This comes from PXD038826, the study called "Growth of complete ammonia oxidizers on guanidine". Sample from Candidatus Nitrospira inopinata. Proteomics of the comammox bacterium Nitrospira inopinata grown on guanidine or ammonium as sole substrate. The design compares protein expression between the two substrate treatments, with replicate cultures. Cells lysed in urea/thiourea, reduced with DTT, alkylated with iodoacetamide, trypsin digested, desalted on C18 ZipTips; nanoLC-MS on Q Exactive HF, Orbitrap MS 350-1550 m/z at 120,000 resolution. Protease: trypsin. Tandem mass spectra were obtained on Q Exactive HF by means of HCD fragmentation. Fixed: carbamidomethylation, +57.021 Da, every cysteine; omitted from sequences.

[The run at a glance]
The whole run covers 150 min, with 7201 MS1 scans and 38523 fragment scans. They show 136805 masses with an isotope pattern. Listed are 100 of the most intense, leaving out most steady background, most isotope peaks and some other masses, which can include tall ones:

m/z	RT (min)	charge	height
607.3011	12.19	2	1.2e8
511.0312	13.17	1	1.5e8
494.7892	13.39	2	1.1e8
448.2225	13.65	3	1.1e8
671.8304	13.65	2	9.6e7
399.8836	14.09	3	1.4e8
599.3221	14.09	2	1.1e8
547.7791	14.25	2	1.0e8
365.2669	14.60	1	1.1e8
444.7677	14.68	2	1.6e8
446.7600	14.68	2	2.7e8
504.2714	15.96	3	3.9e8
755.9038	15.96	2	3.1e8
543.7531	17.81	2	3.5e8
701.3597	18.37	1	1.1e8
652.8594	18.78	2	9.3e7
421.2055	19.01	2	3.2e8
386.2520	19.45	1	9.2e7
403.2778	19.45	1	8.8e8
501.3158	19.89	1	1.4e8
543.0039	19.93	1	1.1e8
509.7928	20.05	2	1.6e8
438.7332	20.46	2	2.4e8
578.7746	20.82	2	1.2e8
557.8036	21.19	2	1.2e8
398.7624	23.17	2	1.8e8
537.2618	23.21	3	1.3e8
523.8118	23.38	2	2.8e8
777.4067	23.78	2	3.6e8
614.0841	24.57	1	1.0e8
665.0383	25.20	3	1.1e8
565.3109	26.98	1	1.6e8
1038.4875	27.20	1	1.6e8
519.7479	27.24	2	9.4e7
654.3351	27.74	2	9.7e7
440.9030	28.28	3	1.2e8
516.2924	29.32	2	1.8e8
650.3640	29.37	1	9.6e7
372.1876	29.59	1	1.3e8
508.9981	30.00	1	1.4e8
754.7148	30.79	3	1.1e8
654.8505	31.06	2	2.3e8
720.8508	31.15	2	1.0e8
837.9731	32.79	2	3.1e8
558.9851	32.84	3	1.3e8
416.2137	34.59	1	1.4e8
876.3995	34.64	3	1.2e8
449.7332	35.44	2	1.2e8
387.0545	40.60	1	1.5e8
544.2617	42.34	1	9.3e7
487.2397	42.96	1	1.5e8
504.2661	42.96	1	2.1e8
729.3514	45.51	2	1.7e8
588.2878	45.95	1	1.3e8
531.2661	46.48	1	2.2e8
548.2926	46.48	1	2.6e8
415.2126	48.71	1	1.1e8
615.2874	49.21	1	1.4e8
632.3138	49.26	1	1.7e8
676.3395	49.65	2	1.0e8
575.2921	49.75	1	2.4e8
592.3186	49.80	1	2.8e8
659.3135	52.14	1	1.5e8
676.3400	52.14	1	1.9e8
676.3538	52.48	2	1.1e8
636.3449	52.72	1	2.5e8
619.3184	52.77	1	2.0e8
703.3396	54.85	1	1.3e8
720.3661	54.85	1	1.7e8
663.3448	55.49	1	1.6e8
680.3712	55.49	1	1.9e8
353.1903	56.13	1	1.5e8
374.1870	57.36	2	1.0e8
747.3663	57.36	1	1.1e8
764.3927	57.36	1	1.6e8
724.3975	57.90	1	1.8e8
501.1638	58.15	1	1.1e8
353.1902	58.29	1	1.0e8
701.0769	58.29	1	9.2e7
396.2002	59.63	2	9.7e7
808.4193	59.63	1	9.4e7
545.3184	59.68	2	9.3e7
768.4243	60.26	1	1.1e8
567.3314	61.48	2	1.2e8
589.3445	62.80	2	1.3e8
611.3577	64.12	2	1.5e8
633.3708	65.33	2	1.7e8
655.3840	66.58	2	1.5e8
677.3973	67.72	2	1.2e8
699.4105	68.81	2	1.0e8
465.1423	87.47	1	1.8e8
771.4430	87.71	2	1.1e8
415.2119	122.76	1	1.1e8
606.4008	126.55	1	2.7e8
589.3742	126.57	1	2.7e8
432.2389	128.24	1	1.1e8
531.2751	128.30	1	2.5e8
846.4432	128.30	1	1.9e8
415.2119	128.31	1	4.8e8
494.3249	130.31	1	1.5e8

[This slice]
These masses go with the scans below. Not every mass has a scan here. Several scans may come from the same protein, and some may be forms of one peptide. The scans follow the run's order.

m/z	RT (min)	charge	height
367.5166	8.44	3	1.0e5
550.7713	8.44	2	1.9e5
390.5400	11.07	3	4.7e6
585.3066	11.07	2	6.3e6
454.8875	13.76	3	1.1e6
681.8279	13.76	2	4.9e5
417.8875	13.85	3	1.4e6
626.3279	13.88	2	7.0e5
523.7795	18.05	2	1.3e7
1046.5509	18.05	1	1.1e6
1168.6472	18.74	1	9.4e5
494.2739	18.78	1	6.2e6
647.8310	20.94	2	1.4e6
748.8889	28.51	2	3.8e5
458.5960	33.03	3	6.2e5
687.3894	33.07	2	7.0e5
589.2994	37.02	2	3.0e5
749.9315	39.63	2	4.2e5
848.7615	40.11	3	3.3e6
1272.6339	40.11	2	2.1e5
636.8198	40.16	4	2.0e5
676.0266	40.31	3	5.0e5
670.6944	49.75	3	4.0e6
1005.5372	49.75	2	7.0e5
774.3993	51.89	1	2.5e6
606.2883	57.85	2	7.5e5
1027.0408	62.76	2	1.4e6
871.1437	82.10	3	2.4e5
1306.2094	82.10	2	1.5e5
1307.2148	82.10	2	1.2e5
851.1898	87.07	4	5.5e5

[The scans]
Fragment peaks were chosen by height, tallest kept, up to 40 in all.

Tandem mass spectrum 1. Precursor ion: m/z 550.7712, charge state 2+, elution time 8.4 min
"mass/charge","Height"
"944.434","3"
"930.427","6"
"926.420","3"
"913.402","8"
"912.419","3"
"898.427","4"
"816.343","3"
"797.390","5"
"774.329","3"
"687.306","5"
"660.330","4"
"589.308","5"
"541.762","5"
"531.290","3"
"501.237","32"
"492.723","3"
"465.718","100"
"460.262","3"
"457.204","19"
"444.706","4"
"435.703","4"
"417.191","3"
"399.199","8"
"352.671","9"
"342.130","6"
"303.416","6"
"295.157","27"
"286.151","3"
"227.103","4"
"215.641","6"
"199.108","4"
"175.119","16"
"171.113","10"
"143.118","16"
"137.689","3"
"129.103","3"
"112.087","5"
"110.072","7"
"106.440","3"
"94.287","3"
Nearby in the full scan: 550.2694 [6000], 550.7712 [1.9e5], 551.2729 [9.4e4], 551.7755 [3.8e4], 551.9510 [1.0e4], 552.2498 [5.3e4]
Rank 1: VAPEDERER (confidence 99%)
Protein: Peptidase C14 caspase domain-containing protein (NITINOP_2187, A0A0S4KS41, Candidatus Nitrospira)
Annotation: 465.718: y7 2+; 501.237: y8 2+; 295.157: y4 2+; 457.204: y7-NH3 2+; 175.119: y1; 143.118: a2; 171.113: b2; 352.671: y5 2+; 399.199: b7 2+; 913.402: y7-NH3; 342.130: int PED; 930.427: y7; 589.308: y4; 541.762: prec-H2O 2+; 112.087: R-NH3 immonium; 687.306: y5-NH3; 199.108: int PE-CO; 227.103: int PE; 898.427: a8; 286.151: y2-H2O; 492.723: y8-NH3 2+; 460.262: y3; 816.343: y6-NH3; 926.420: b8; 912.419: y7-H2O; 417.191: y6 2+

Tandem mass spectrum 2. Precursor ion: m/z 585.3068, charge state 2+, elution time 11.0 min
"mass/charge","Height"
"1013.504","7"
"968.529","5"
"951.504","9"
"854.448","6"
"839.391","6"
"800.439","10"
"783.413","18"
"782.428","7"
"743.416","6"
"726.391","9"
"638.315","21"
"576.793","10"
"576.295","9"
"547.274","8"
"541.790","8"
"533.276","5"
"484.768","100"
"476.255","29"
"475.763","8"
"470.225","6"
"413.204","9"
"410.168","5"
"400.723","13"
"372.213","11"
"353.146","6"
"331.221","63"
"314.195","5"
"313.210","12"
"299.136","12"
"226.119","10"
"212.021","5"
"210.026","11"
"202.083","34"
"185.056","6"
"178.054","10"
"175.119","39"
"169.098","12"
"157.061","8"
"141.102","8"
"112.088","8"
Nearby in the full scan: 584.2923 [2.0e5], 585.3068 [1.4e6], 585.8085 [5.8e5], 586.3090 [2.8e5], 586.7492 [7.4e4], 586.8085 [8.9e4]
Rank 1: SNPAGPSIDRR (confidence 99%)
Protein: Putative Type IV pili biogenesis protein PilQ (NITINOP_1772, A0A0S4KWF1, Candidatus Nitrospira)
Annotation: 484.768: y9 2+; 331.221: y2; 175.119: y1; 202.083: b2; 476.255: y9-NH3 2+; 783.413: y7-NH3; 400.723: y7 2+; 299.136: b3; 169.098: int PA; 313.210: y2-H2O; 372.213: y6 2+; 576.793: prec-NH3 2+; 226.119: int PAG; 800.439: y7; 576.295: prec-H2O 2+; 726.391: y6-NH3; 413.204: int PSID; 951.504: y9-NH3; 541.790: y10 2+; 112.088: R-NH3 immonium; 475.763: y9-H2O 2+; 141.102: int PA-CO; 782.428: y7-H2O; 854.448: y8-NH3; 185.056: b2-NH3; 353.146: b4-NH3; 839.391: b9; 743.416: y6; 314.195: y2-NH3; 533.276: y10-NH3 2+; 410.168: b5-NH3; 968.529: y9

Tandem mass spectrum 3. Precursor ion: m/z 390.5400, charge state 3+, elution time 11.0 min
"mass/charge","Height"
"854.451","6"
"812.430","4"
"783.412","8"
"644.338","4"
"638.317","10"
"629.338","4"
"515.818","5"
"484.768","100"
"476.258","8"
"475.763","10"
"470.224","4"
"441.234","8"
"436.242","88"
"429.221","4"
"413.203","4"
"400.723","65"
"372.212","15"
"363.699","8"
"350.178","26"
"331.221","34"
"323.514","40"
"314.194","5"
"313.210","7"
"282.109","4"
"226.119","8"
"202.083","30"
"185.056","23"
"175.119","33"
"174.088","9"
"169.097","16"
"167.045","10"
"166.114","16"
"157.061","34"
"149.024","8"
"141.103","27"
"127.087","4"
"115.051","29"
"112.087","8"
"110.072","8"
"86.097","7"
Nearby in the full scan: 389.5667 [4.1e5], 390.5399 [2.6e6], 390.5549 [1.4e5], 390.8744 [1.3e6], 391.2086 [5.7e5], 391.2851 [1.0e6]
Same neutral mass as scan 2, in a different charge state and at about the same time. The peaks in common include scan 2's b2, y1, y2, y6 2+, y7 2+ and y9 2+.
Rank 1: SNPAGPSIDRR (confidence 99%)
Protein: Putative Type IV pili biogenesis protein PilQ (NITINOP_1772, A0A0S4KWF1, Candidatus Nitrospira)
Annotation: 484.768: y9 2+; 436.242: y8 2+; 400.723: y7 2+; 323.514: y9 3+; 331.221: y2; 175.119: y1; 202.083: b2; 141.103: int PA-CO; 185.056: b2-NH3; 169.097: int PA; 166.114: y2 2+; 372.212: y6 2+; 475.763: y9-H2O 2+; 174.088: a2; 783.412: y7-NH3; 476.258: y9-NH3 2+; 226.119: int PAG; 112.087: R-NH3 immonium; 363.699: y6-NH3 2+; 86.097: L/I immonium; 313.210: y2-H2O; 854.451: y8-NH3; 314.194: y2-NH3; 429.221: y3-NH3; 413.203: int PSID; 282.109: b3-NH3; 629.338: y5-NH3

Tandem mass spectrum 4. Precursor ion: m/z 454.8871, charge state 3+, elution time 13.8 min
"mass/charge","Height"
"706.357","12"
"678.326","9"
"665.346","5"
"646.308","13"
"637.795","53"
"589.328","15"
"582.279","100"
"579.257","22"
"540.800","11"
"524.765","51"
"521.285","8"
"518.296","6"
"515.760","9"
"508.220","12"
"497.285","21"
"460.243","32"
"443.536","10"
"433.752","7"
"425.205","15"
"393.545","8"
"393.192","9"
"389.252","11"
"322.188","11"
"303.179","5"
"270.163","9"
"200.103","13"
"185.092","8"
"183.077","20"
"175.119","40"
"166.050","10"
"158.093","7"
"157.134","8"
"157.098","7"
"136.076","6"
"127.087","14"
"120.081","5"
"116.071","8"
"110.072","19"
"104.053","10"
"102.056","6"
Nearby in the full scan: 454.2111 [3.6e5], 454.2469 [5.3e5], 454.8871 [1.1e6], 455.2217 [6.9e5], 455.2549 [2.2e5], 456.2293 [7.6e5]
Rank 1: AQDEGRGMETLR (confidence 99%)
Protein: Sulfate adenylyltransferase subunit 2 (cysD, A0A0S4KRJ8, Candidatus Nitrospira)
Annotation: 582.279: y10 2+; 637.795: y11-NH3 2+; 524.765: y9 2+; 175.119: y1; 460.243: y8 2+; 183.077: b2-NH3; 200.103: b2; 646.308: y11 2+; 706.357: y6; 389.252: y3; 104.053: M immonium; 515.760: y9-H2O 2+; 158.093: y1-NH3; 518.296: y4; 102.056: E immonium

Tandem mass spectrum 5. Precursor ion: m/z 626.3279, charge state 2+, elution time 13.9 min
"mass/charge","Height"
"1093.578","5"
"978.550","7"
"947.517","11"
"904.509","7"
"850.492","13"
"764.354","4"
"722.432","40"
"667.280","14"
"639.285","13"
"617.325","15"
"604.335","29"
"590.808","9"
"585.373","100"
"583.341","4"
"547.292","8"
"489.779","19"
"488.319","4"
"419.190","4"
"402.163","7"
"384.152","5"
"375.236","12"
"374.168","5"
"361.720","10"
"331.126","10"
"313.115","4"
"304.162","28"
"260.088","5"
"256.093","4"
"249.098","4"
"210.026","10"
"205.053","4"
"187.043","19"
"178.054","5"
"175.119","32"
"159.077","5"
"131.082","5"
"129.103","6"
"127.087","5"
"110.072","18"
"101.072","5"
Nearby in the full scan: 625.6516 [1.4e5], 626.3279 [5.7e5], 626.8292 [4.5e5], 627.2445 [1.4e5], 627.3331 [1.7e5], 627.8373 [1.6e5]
Rank 1: ASDGAQHPISLR (confidence 99%)
Protein: Peptidase C14 caspase domain-containing protein (NITINOP_2187, A0A0S4KS41, Candidatus Nitrospira)
Annotation: 585.373: y5; 722.432: y6; 175.119: y1; 489.779: y9 2+; 110.072: H immonium; 617.325: prec-H2O 2+; 667.280: b7; 850.492: y7; 639.285: a7; 375.236: y3; 361.720: y6 2+; 331.126: b4; 590.808: y11 2+; 547.292: y10 2+; 904.509: y8-NH3; 978.550: y9; 402.163: b5; 159.077: b2; 374.168: a5; 384.152: b5-H2O; 260.088: int SDG; 131.082: a2; 101.072: Q immonium; 1093.578: y10; 313.115: b4-H2O; 488.319: y4; 256.093: b3-H2O

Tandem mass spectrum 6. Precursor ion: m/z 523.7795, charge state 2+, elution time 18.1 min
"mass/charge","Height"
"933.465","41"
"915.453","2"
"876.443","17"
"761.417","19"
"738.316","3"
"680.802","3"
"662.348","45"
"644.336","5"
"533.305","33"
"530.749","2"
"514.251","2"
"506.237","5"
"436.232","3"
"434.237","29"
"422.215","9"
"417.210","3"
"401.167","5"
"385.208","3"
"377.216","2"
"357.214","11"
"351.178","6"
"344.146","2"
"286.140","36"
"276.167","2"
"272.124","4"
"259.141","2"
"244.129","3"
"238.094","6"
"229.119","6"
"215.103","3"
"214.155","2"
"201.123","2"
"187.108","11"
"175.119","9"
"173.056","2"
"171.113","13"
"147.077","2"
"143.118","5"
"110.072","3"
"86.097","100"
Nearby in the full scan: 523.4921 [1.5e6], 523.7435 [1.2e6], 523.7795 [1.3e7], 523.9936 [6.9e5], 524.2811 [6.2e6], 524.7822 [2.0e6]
Rank 1: IGDVEVGTTR (confidence 99%)
Protein: Putative Type IV pili biogenesis protein PilQ (NITINOP_1772, A0A0S4KWF1, Candidatus Nitrospira)
Annotation: 86.097: L/I immonium; 662.348: y6; 933.465: y9; 286.140: b3; 533.305: y5; 434.237: y4; 761.417: y7; 876.443: y8; 171.113: b2; 357.214: a4; 187.108: int DV-CO; 175.119: y1; 229.119: int VE; 143.118: a2; 401.167: int GDVE; 644.336: y6-H2O; 272.124: int GDV; 215.103: int DV; 417.210: y4-NH3; 385.208: b4; 276.167: y2; 259.141: y2-NH3; 915.453: y9-H2O; 377.216: y3; 514.251: b5; 344.146: int DVE; 201.123: int VE-CO; 173.056: int GD

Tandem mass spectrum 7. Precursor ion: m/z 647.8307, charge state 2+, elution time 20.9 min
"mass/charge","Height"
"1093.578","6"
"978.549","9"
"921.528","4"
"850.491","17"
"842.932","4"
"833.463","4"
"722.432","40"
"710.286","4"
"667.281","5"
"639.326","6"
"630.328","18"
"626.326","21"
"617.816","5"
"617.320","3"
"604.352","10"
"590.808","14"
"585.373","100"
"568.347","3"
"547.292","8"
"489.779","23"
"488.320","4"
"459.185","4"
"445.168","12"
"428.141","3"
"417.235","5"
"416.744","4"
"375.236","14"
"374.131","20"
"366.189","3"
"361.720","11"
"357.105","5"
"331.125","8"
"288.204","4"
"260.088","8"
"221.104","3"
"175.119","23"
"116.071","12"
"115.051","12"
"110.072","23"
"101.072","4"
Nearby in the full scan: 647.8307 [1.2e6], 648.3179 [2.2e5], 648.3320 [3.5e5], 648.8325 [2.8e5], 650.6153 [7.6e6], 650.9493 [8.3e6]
Compared with scan 5, this peptide measures about 43.01 Da heavier. Shared peaks include scan 5's y6, y6 2+, y7, y9, y9 2+, y10, y10 2+ and y11 2+. Moved by the same mass: that scan's b4 to 374.131, b5 to 445.168, b7 to 710.286.
Rank 1: [+43.0058]-ASDGAQHPISLR (confidence 90%)
Protein: Peptidase C14 caspase domain-containing protein (NITINOP_2187, A0A0S4KS41, Candidatus Nitrospira)
Annotation: 585.373: y5; 722.432: y6; 175.119: y1; 489.779: y9 2+; 110.072: H immonium; 374.131: b4; 850.491: y7; 590.808: y11 2+; 375.236: y3; 445.168: b5; 115.051: b1; 361.720: y6 2+; 978.549: y9; 331.125: int SDGA; 547.292: y10 2+; 260.088: int SDG; 1093.578: y10; 417.235: y7-NH3 2+; 710.286: b7; 488.320: y4; 921.528: y8; 833.463: y7-NH3; 416.744: y7-H2O 2+; 101.072: Q immonium; 288.204: y2; 568.347: y5-NH3

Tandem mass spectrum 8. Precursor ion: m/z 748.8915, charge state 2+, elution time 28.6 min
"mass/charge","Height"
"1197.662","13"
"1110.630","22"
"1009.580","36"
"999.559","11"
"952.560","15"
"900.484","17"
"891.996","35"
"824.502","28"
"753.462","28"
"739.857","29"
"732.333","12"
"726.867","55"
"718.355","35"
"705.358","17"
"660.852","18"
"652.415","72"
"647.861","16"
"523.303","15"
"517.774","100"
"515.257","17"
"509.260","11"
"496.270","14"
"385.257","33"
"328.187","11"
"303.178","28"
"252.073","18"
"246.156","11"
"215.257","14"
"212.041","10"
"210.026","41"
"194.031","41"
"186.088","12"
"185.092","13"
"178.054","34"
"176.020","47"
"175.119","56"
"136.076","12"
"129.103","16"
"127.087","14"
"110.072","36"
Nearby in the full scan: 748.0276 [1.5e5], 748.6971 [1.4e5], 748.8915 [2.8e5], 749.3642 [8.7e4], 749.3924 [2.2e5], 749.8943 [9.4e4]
Rank 1: SDPSTGQATPGIPLR (confidence 99%)
Protein: Intradiol ring-cleavage dioxygenase (NITINOP_2631, A0A0S4KT15, Candidatus Nitrospira)
Annotation: 652.415: y6; 175.119: y1; 1009.580: y10; 385.257: y3; 824.502: y8; 753.462: y7; 1110.630: y11; 647.861: y13 2+; 952.560: y9; 1197.662: y12

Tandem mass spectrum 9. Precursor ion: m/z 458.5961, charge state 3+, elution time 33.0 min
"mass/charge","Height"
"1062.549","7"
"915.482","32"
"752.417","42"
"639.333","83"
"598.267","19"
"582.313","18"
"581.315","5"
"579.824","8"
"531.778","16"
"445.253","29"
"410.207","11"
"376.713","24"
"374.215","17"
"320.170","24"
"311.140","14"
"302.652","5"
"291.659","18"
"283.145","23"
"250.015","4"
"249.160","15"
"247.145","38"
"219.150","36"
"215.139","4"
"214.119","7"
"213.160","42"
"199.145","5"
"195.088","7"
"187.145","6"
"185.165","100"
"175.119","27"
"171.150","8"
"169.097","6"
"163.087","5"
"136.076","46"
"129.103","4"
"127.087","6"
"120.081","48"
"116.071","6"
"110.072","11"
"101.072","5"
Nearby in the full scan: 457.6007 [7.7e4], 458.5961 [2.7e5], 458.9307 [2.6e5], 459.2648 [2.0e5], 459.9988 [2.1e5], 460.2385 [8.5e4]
Rank 1: LVVFYIGHAGAAR (confidence 99%)
Protein: Peptidase C14 caspase domain-containing protein (NITINOP_2187, A0A0S4KS41, Candidatus Nitrospira)
Annotation: 185.165: a2; 639.333: y7; 120.081: F immonium; 136.076: Y immonium; 213.160: b2; 752.417: y8; 247.145: int VF; 219.150: int VF-CO; 915.482: y9; 445.253: y5; 175.119: y1; 320.170: y7 2+; 376.713: y8 2+; 283.145: y6-NH3 2+; 291.659: y6 2+; 582.313: y6; 374.215: y4; 531.778: y10 2+; 311.140: int FY; 110.072: H immonium; 410.207: int VFY; 171.150: int VV-CO; 195.088: int GH; 1062.549: y10; 581.315: y11 2+; 199.145: int VV

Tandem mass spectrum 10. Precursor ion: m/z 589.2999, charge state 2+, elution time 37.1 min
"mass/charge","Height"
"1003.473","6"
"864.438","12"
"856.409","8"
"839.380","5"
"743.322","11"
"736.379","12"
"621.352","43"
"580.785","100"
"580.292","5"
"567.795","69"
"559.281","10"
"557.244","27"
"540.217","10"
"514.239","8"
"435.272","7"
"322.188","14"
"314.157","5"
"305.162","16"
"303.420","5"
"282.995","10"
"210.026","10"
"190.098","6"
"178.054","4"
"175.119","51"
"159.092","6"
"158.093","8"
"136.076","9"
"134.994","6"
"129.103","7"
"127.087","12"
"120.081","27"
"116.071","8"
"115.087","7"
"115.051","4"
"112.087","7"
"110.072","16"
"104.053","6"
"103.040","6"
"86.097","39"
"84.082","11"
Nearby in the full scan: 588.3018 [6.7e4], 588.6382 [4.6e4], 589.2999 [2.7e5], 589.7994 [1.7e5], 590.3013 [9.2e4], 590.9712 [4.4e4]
Rank 1: [+43.0058]-NRQDWIFR (confidence 80%)
Protein: Intradiol ring-cleavage dioxygenase (NITINOP_2631, A0A0S4KT15, Candidatus Nitrospira), if the peptide is right
Annotation: 580.785: prec-NH3 2+; 175.119: y1; 621.352: y4; 86.097: L/I immonium; 557.244: b4; 120.081: F immonium; 305.162: y2-NH3; 322.188: y2; 864.438: y6; 736.379: y5; 743.322: b5; 540.217: b4-NH3; 158.093: y1-NH3; 856.409: b6; 112.087: R-NH3 immonium; 435.272: y3; 159.092: W immonium; 1003.473: b7; 314.157: b2; 839.380: b6-NH3; 580.292: prec-H2O 2+

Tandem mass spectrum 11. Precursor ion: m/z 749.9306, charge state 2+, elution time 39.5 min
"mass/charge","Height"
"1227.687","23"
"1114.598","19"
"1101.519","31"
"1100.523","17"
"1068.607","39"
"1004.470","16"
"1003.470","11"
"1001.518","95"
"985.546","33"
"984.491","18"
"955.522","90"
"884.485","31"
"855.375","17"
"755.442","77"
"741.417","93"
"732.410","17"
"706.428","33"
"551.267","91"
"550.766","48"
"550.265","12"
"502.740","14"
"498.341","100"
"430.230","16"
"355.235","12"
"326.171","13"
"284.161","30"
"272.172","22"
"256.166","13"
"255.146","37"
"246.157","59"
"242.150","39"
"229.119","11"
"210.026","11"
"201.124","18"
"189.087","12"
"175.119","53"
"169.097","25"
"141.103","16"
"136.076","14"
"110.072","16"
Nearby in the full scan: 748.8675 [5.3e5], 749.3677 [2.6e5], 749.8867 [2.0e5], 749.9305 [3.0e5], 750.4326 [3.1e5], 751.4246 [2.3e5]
Rank 1: RLQQVFNDILPR (confidence 90%)
Protein: Peptidase C14 caspase domain-containing protein (NITINOP_2187, A0A0S4KS41, Candidatus Nitrospira)
Annotation: 498.341: y4; 1001.518: b8; 741.417: prec-NH3 2+; 175.119: y1; 242.150: int LQ; 255.146: y2-NH3; 1227.687: b10; 272.172: y2; 1114.598: b9; 984.491: b8-NH3; 201.124: int DI-CO; 229.119: int DI

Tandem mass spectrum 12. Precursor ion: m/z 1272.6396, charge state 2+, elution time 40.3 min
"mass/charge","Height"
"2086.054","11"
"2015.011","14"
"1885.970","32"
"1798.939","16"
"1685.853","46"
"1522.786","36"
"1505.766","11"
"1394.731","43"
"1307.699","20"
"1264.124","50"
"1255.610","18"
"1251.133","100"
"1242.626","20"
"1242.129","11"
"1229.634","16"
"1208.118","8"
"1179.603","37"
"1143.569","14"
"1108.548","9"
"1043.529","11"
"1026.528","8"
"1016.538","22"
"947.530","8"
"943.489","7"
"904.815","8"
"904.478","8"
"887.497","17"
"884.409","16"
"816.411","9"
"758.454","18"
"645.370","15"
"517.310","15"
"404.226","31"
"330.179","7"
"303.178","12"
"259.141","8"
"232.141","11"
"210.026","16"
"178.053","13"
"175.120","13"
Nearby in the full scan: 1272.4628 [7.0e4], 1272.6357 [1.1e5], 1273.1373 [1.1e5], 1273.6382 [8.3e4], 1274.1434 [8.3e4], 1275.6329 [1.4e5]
Rank 1: SK[+43.0058]AEAESLYQSKYEELQITAGR (confidence 85%)
Protein: Keratin, type II cytoskeletal 1 (KRT1, P04264, Homo sapiens) (or a close relative), a common contaminant
Annotation: 1264.124: prec-NH3 2+; 1685.853: y14; 1394.731: y12; 1179.603: y10; 1522.786: y13; 1885.970: y16; 404.226: y4; 1016.538: y9; 1307.699: y11; 758.454: y7; 887.497: y8; 1798.939: y15; 517.310: y5; 645.370: y6; 2015.011: y17; 1143.569: y20 2+; 175.120: y1; 303.178: y3; 1043.529: y18 2+; 232.141: y2; 2086.054: y18; 1505.766: y13-NH3; 259.141: b2; 330.179: b3; 943.489: y16 2+

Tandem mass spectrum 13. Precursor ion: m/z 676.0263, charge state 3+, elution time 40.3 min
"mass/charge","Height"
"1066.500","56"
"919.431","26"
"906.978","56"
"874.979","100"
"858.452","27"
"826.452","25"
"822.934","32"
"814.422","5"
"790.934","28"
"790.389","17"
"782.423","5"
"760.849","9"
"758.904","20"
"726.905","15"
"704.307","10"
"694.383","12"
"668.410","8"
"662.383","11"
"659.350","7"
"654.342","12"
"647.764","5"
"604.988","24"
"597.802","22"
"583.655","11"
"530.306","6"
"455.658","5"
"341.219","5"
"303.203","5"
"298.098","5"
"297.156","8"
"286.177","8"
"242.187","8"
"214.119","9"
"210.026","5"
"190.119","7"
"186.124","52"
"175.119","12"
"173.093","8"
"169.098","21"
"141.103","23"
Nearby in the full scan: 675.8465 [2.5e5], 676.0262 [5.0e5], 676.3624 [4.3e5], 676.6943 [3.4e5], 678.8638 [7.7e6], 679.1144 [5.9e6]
Rank 1: NVPAQEMM[+15.9949]TALRPVLSPR (confidence 45%); else NVPAQEM[+15.9949]MTALRPVLSPR (confidence 40%)
The doubt is over which residue is modified.
Protein: Putative Type IV pili biogenesis protein PilQ (NITINOP_1772, A0A0S4KWF1, Candidatus Nitrospira)
Annotation under the best match: 874.979: y16-CH4SO 2+; 906.978: y16 2+; 186.124: a2; 822.934: y14 2+; 790.934: y14-CH4SO 2+; 858.452: y15 2+; 826.452: y15-CH4SO 2+; 604.988: y16 3+; 758.904: y13 2+; 726.905: y13-CH4SO 2+; 694.383: y12 2+; 175.119: y1; 662.383: y12-CH4SO 2+; 214.119: b2; 668.410: y6; 297.156: int PAQ; 286.177: int TAL; 814.422: y14-NH3 2+

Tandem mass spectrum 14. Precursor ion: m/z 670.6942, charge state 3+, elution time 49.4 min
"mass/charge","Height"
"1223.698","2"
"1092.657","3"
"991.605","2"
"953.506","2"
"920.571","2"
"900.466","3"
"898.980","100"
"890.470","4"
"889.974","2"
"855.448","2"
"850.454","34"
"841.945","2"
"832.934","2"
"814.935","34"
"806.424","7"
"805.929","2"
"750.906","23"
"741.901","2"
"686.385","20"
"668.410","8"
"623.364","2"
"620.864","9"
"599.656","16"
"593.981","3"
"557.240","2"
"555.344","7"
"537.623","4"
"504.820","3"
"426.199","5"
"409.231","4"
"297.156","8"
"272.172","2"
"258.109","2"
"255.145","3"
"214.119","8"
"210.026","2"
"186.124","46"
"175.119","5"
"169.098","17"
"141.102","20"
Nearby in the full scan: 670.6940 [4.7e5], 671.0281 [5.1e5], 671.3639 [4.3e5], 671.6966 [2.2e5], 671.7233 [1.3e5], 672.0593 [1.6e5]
Rank 1: NVPAQEMMTALRPVLSPR (confidence 99%)
Protein: Putative Type IV pili biogenesis protein PilQ (NITINOP_1772, A0A0S4KWF1, Candidatus Nitrospira)
Annotation: 898.980: y16 2+; 186.124: a2; 850.454: y15 2+; 814.935: y14 2+; 750.906: y13 2+; 141.102: int PA-CO; 686.385: y12 2+; 169.098: int PA; 599.656: y16 3+; 620.864: y11 2+; 214.119: b2; 297.156: int PAQ; 668.410: y6; 806.424: y14-NH3 2+; 555.344: y10 2+; 175.119: y1; 426.199: int PAQE; 890.470: y16-NH3 2+; 255.145: y2-NH3; 504.820: y9 2+; 1092.657: y10-NH3; 272.172: y2; 805.929: y14-H2O 2+; 889.974: y16-H2O 2+; 258.109: int QE; 991.605: y9-NH3; 841.945: y15-NH3 2+; 741.901: y13-H2O 2+; 557.240: int PAQEM; 920.571: y8-NH3; 1223.698: y11-NH3

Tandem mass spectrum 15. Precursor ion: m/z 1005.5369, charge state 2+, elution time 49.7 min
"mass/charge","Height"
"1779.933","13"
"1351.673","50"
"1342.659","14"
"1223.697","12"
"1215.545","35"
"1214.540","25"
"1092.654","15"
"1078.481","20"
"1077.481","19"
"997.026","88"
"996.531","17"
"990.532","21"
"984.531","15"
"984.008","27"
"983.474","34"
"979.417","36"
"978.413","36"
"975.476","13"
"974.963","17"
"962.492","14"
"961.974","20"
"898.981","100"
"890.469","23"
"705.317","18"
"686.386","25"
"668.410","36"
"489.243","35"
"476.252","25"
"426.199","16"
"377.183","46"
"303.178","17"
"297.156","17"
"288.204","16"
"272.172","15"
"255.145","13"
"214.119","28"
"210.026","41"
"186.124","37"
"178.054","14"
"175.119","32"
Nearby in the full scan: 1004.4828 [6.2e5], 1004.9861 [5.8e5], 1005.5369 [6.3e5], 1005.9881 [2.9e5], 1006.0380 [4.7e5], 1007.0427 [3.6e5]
The same neutral mass as scan 14, at another charge and at about the same time. Shared peaks include that scan's b2, y1, y2, y6, y12 2+ and y16 2+.
Rank 1: NVPAQEMMTALRPVLSPR (confidence 90%)
Protein: Putative Type IV pili biogenesis protein PilQ (NITINOP_1772, A0A0S4KWF1, Candidatus Nitrospira)
Annotation: 898.981: y16 2+; 997.026: prec-NH3 2+; 186.124: a2; 668.410: y6; 175.119: y1; 214.119: b2; 686.386: y12 2+; 890.469: y16-NH3 2+; 297.156: int PAQ; 996.531: prec-H2O 2+; 426.199: int PAQE; 1092.654: y10-NH3; 272.172: y2; 1342.659: b12; 1779.933: y16-NH3; 255.145: y2-NH3; 1223.697: y11-NH3

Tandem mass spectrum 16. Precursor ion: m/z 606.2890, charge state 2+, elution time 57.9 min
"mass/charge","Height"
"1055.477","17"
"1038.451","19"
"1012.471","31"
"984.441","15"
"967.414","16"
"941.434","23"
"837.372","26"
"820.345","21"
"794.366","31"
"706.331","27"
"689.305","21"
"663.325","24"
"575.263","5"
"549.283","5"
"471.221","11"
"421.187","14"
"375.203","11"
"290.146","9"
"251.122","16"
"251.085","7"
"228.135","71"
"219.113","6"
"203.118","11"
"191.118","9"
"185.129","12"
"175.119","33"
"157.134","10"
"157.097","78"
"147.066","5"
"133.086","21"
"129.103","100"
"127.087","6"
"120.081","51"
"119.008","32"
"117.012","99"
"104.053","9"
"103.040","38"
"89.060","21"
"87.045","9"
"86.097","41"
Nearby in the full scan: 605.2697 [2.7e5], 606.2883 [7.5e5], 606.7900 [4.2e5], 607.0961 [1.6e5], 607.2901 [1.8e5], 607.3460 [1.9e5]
Rank 1: unassigned

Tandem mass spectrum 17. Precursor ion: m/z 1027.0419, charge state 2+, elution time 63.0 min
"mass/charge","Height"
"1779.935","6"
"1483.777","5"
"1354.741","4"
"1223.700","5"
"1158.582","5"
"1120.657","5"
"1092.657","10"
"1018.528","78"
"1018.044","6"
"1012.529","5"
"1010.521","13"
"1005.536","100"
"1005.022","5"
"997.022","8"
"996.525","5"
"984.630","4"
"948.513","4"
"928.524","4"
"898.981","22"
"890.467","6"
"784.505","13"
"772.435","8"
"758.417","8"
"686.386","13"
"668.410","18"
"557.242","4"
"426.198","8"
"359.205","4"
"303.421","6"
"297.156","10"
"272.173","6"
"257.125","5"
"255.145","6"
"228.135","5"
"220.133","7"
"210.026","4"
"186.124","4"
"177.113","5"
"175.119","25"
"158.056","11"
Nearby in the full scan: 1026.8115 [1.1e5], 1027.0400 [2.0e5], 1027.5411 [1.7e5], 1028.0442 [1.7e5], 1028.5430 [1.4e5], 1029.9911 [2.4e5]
Rank 1: [+43.0058]-NVPAQEMMTALRPVLSPR (confidence 40%)
Protein: Putative Type IV pili biogenesis protein PilQ (NITINOP_1772, A0A0S4KWF1, Candidatus Nitrospira), if the peptide is right
Annotation: 1018.528: prec-NH3 2+; 175.119: y1; 898.981: y16 2+; 668.410: y6; 686.386: y12 2+; 158.056: b1; 1092.657: y10-NH3; 297.156: int PAQ; 426.198: int PAQE; 1018.044: prec-H2O 2+; 1779.935: y16-NH3; 255.145: y2-NH3; 272.173: y2; 890.467: y16-NH3 2+; 1223.700: y11-NH3; 257.125: b2; 1483.777: y13-NH3; 557.242: int PAQEM; 1354.741: y12-NH3; 359.205: y3; 948.513: y17 2+

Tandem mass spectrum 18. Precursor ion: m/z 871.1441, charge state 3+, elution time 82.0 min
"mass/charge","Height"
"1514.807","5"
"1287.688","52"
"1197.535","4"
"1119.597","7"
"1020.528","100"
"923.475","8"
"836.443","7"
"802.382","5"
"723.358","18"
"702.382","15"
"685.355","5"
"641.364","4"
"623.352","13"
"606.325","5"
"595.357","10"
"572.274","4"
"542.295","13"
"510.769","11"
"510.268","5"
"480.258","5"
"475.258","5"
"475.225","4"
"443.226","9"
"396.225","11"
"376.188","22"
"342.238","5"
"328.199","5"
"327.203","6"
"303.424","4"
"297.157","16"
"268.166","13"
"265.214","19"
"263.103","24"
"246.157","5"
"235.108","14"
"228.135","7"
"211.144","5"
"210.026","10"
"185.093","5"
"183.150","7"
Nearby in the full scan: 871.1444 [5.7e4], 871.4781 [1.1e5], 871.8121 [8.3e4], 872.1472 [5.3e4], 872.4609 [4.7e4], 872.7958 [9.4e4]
Rank 1: DFLVNLPAQVGGLPAVPSIGWTFGR (confidence 99%)
Protein: Putative Type IV pili biogenesis protein PilQ (NITINOP_1772, A0A0S4KWF1, Candidatus Nitrospira)
Annotation: 1020.528: y9; 1287.688: y12; 263.103: b2; 376.188: b3; 723.358: y6; 297.157: int PAQ; 702.382: b6; 235.108: a2; 268.166: int GLP; 510.769: y9 2+; 396.225: int NLPA; 923.475: y8; 228.135: int NL; 1119.597: y10; 836.443: y7; 183.150: int LP-CO; 327.203: int LVN; 185.093: int PS; 480.258: y4; 211.144: int LP; 1514.807: y15; 685.355: b6-NH3; 510.268: int PAQVGG; 475.258: b4; 572.274: b5-NH3

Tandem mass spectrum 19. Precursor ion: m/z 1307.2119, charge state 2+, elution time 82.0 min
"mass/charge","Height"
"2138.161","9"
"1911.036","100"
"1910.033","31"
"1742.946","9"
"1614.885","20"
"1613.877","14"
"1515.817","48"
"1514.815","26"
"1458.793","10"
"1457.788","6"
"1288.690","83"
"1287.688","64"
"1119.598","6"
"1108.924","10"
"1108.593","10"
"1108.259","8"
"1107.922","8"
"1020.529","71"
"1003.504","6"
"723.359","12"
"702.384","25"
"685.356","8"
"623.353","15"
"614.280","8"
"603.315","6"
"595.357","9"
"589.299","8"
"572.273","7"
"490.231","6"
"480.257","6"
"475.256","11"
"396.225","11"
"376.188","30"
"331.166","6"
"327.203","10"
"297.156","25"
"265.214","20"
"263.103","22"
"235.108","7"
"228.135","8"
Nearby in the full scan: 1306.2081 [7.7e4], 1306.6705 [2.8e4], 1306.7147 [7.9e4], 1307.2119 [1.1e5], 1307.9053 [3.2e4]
Rank 1: DFLVNLPAQVGGLPAVPSIGWTFGR at M+2 (confidence 98%)
Protein: Putative Type IV pili biogenesis protein PilQ (NITINOP_1772, A0A0S4KWF1, Candidatus Nitrospira)
Annotation: 1911.036: y19 iso1; 1288.690: y12 iso1; 1020.529: y9; 1287.688: y12; 1515.817: y15 iso1; 1910.033: y19; 376.188: b3; 1514.815: y15; 702.384: b6; 297.156: int PAQ; 263.103: b2; 1614.885: y16 iso1; 1613.877: y16; 723.359: y6; 475.256: b4; 396.225: int NLPA; 327.203: int LVN; 1458.793: y14 iso1; 589.299: b5; 685.356: b6-NH3; 228.135: int NL; 572.273: b5-NH3; 235.108: a2; 1119.598: y10; 480.257: y4; 1457.788: y14; 1003.504: y9-NH3

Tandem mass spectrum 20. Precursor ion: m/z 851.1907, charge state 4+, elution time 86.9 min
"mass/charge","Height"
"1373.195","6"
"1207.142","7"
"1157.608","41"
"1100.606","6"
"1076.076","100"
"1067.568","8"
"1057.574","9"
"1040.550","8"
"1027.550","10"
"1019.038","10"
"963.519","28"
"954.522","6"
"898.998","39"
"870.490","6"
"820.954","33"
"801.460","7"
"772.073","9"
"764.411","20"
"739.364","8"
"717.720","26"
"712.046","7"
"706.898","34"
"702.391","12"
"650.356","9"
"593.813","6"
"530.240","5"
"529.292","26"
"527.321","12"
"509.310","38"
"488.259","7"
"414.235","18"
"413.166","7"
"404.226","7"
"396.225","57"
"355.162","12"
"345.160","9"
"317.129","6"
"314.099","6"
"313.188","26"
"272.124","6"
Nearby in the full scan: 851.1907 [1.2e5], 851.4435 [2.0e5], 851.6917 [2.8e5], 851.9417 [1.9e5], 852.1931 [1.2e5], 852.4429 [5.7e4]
Rank 1: unidentified

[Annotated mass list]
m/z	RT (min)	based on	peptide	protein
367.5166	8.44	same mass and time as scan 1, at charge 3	VAPEDERER	Peptidase C14 caspase domain-containing protein (A0A0S4KS41)
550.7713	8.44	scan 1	VAPEDERER	Peptidase C14 caspase domain-containing protein (A0A0S4KS41)
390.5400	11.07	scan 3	SNPAGPSIDRR	Putative Type IV pili biogenesis protein PilQ (A0A0S4KWF1)
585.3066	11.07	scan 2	SNPAGPSIDRR	Putative Type IV pili biogenesis protein PilQ (A0A0S4KWF1)
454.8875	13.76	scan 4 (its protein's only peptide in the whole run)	AQDEGRGMETLR	cysD (rests on one peptide)
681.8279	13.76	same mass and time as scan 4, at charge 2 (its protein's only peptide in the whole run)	AQDEGRGMETLR	cysD (rests on one peptide)
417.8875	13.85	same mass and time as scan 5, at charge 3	ASDGAQHPISLR	Peptidase C14 caspase domain-containing protein (A0A0S4KS41)
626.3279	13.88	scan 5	ASDGAQHPISLR	Peptidase C14 caspase domain-containing protein (A0A0S4KS41)
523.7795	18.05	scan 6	IGDVEVGTTR	Putative Type IV pili biogenesis protein PilQ (A0A0S4KWF1)
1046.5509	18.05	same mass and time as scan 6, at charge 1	IGDVEVGTTR	Putative Type IV pili biogenesis protein PilQ (A0A0S4KWF1)
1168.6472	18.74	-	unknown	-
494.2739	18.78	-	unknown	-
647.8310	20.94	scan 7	[+43.0058]-ASDGAQHPISLR	Peptidase C14 caspase domain-containing protein (A0A0S4KS41)
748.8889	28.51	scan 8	SDPSTGQATPGIPLR	Intradiol ring-cleavage dioxygenase (A0A0S4KT15)
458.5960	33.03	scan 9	LVVFYIGHAGAAR	Peptidase C14 caspase domain-containing protein (A0A0S4KS41)
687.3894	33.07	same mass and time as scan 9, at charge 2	LVVFYIGHAGAAR	Peptidase C14 caspase domain-containing protein (A0A0S4KS41)
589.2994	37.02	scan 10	[+43.0058]-NRQDWIFR (uncertain)	Intradiol ring-cleavage dioxygenase (A0A0S4KT15), if the peptide is right
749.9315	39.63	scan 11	RLQQVFNDILPR	Peptidase C14 caspase domain-containing protein (A0A0S4KS41)
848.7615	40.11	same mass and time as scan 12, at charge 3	SK[+43.0058]AEAESLYQSKYEELQITAGR	KRT1 of Homo sapiens (or a close relative), a contaminant
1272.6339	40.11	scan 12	SK[+43.0058]AEAESLYQSKYEELQITAGR	KRT1 of Homo sapiens (or a close relative), a contaminant
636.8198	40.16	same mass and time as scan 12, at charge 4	SK[+43.0058]AEAESLYQSKYEELQITAGR	KRT1 of Homo sapiens (or a close relative), a contaminant
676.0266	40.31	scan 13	NVPAQEMM[+15.9949]TALRPVLSPR (site uncertain)	Putative Type IV pili biogenesis protein PilQ (A0A0S4KWF1)
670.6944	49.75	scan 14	NVPAQEMMTALRPVLSPR	Putative Type IV pili biogenesis protein PilQ (A0A0S4KWF1)
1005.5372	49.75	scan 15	NVPAQEMMTALRPVLSPR	Putative Type IV pili biogenesis protein PilQ (A0A0S4KWF1)
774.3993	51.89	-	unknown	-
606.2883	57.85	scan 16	unknown	-
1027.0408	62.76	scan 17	[+43.0058]-NVPAQEMMTALRPVLSPR (only a guess)	Putative Type IV pili biogenesis protein PilQ (A0A0S4KWF1), if the peptide is right
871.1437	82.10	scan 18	DFLVNLPAQVGGLPAVPSIGWTFGR	Putative Type IV pili biogenesis protein PilQ (A0A0S4KWF1)
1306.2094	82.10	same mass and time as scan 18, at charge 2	DFLVNLPAQVGGLPAVPSIGWTFGR	Putative Type IV pili biogenesis protein PilQ (A0A0S4KWF1)
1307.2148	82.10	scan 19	DFLVNLPAQVGGLPAVPSIGWTFGR at M+2	Putative Type IV pili biogenesis protein PilQ (A0A0S4KWF1)
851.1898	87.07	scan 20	unknown	-

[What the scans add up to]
- Scans 1, 5, 7, 9 and 11: 4 peptides of Peptidase C14 caspase domain-containing protein (NITINOP_2187, A0A0S4KS41, Candidatus Nitrospira). These scans cover residues 94-105, 113-125, 191-199 and 259-270 of its 300 residues.
- Scans 2, 3, 6, 13, 14, 15, 18 and 19: 4 peptides of Putative Type IV pili biogenesis protein PilQ (NITINOP_1772, A0A0S4KWF1, Candidatus Nitrospira). These scans cover residues 245-254, 362-379, 478-502 and 600-610 of its 677 residues. Scan 17 may belong here too.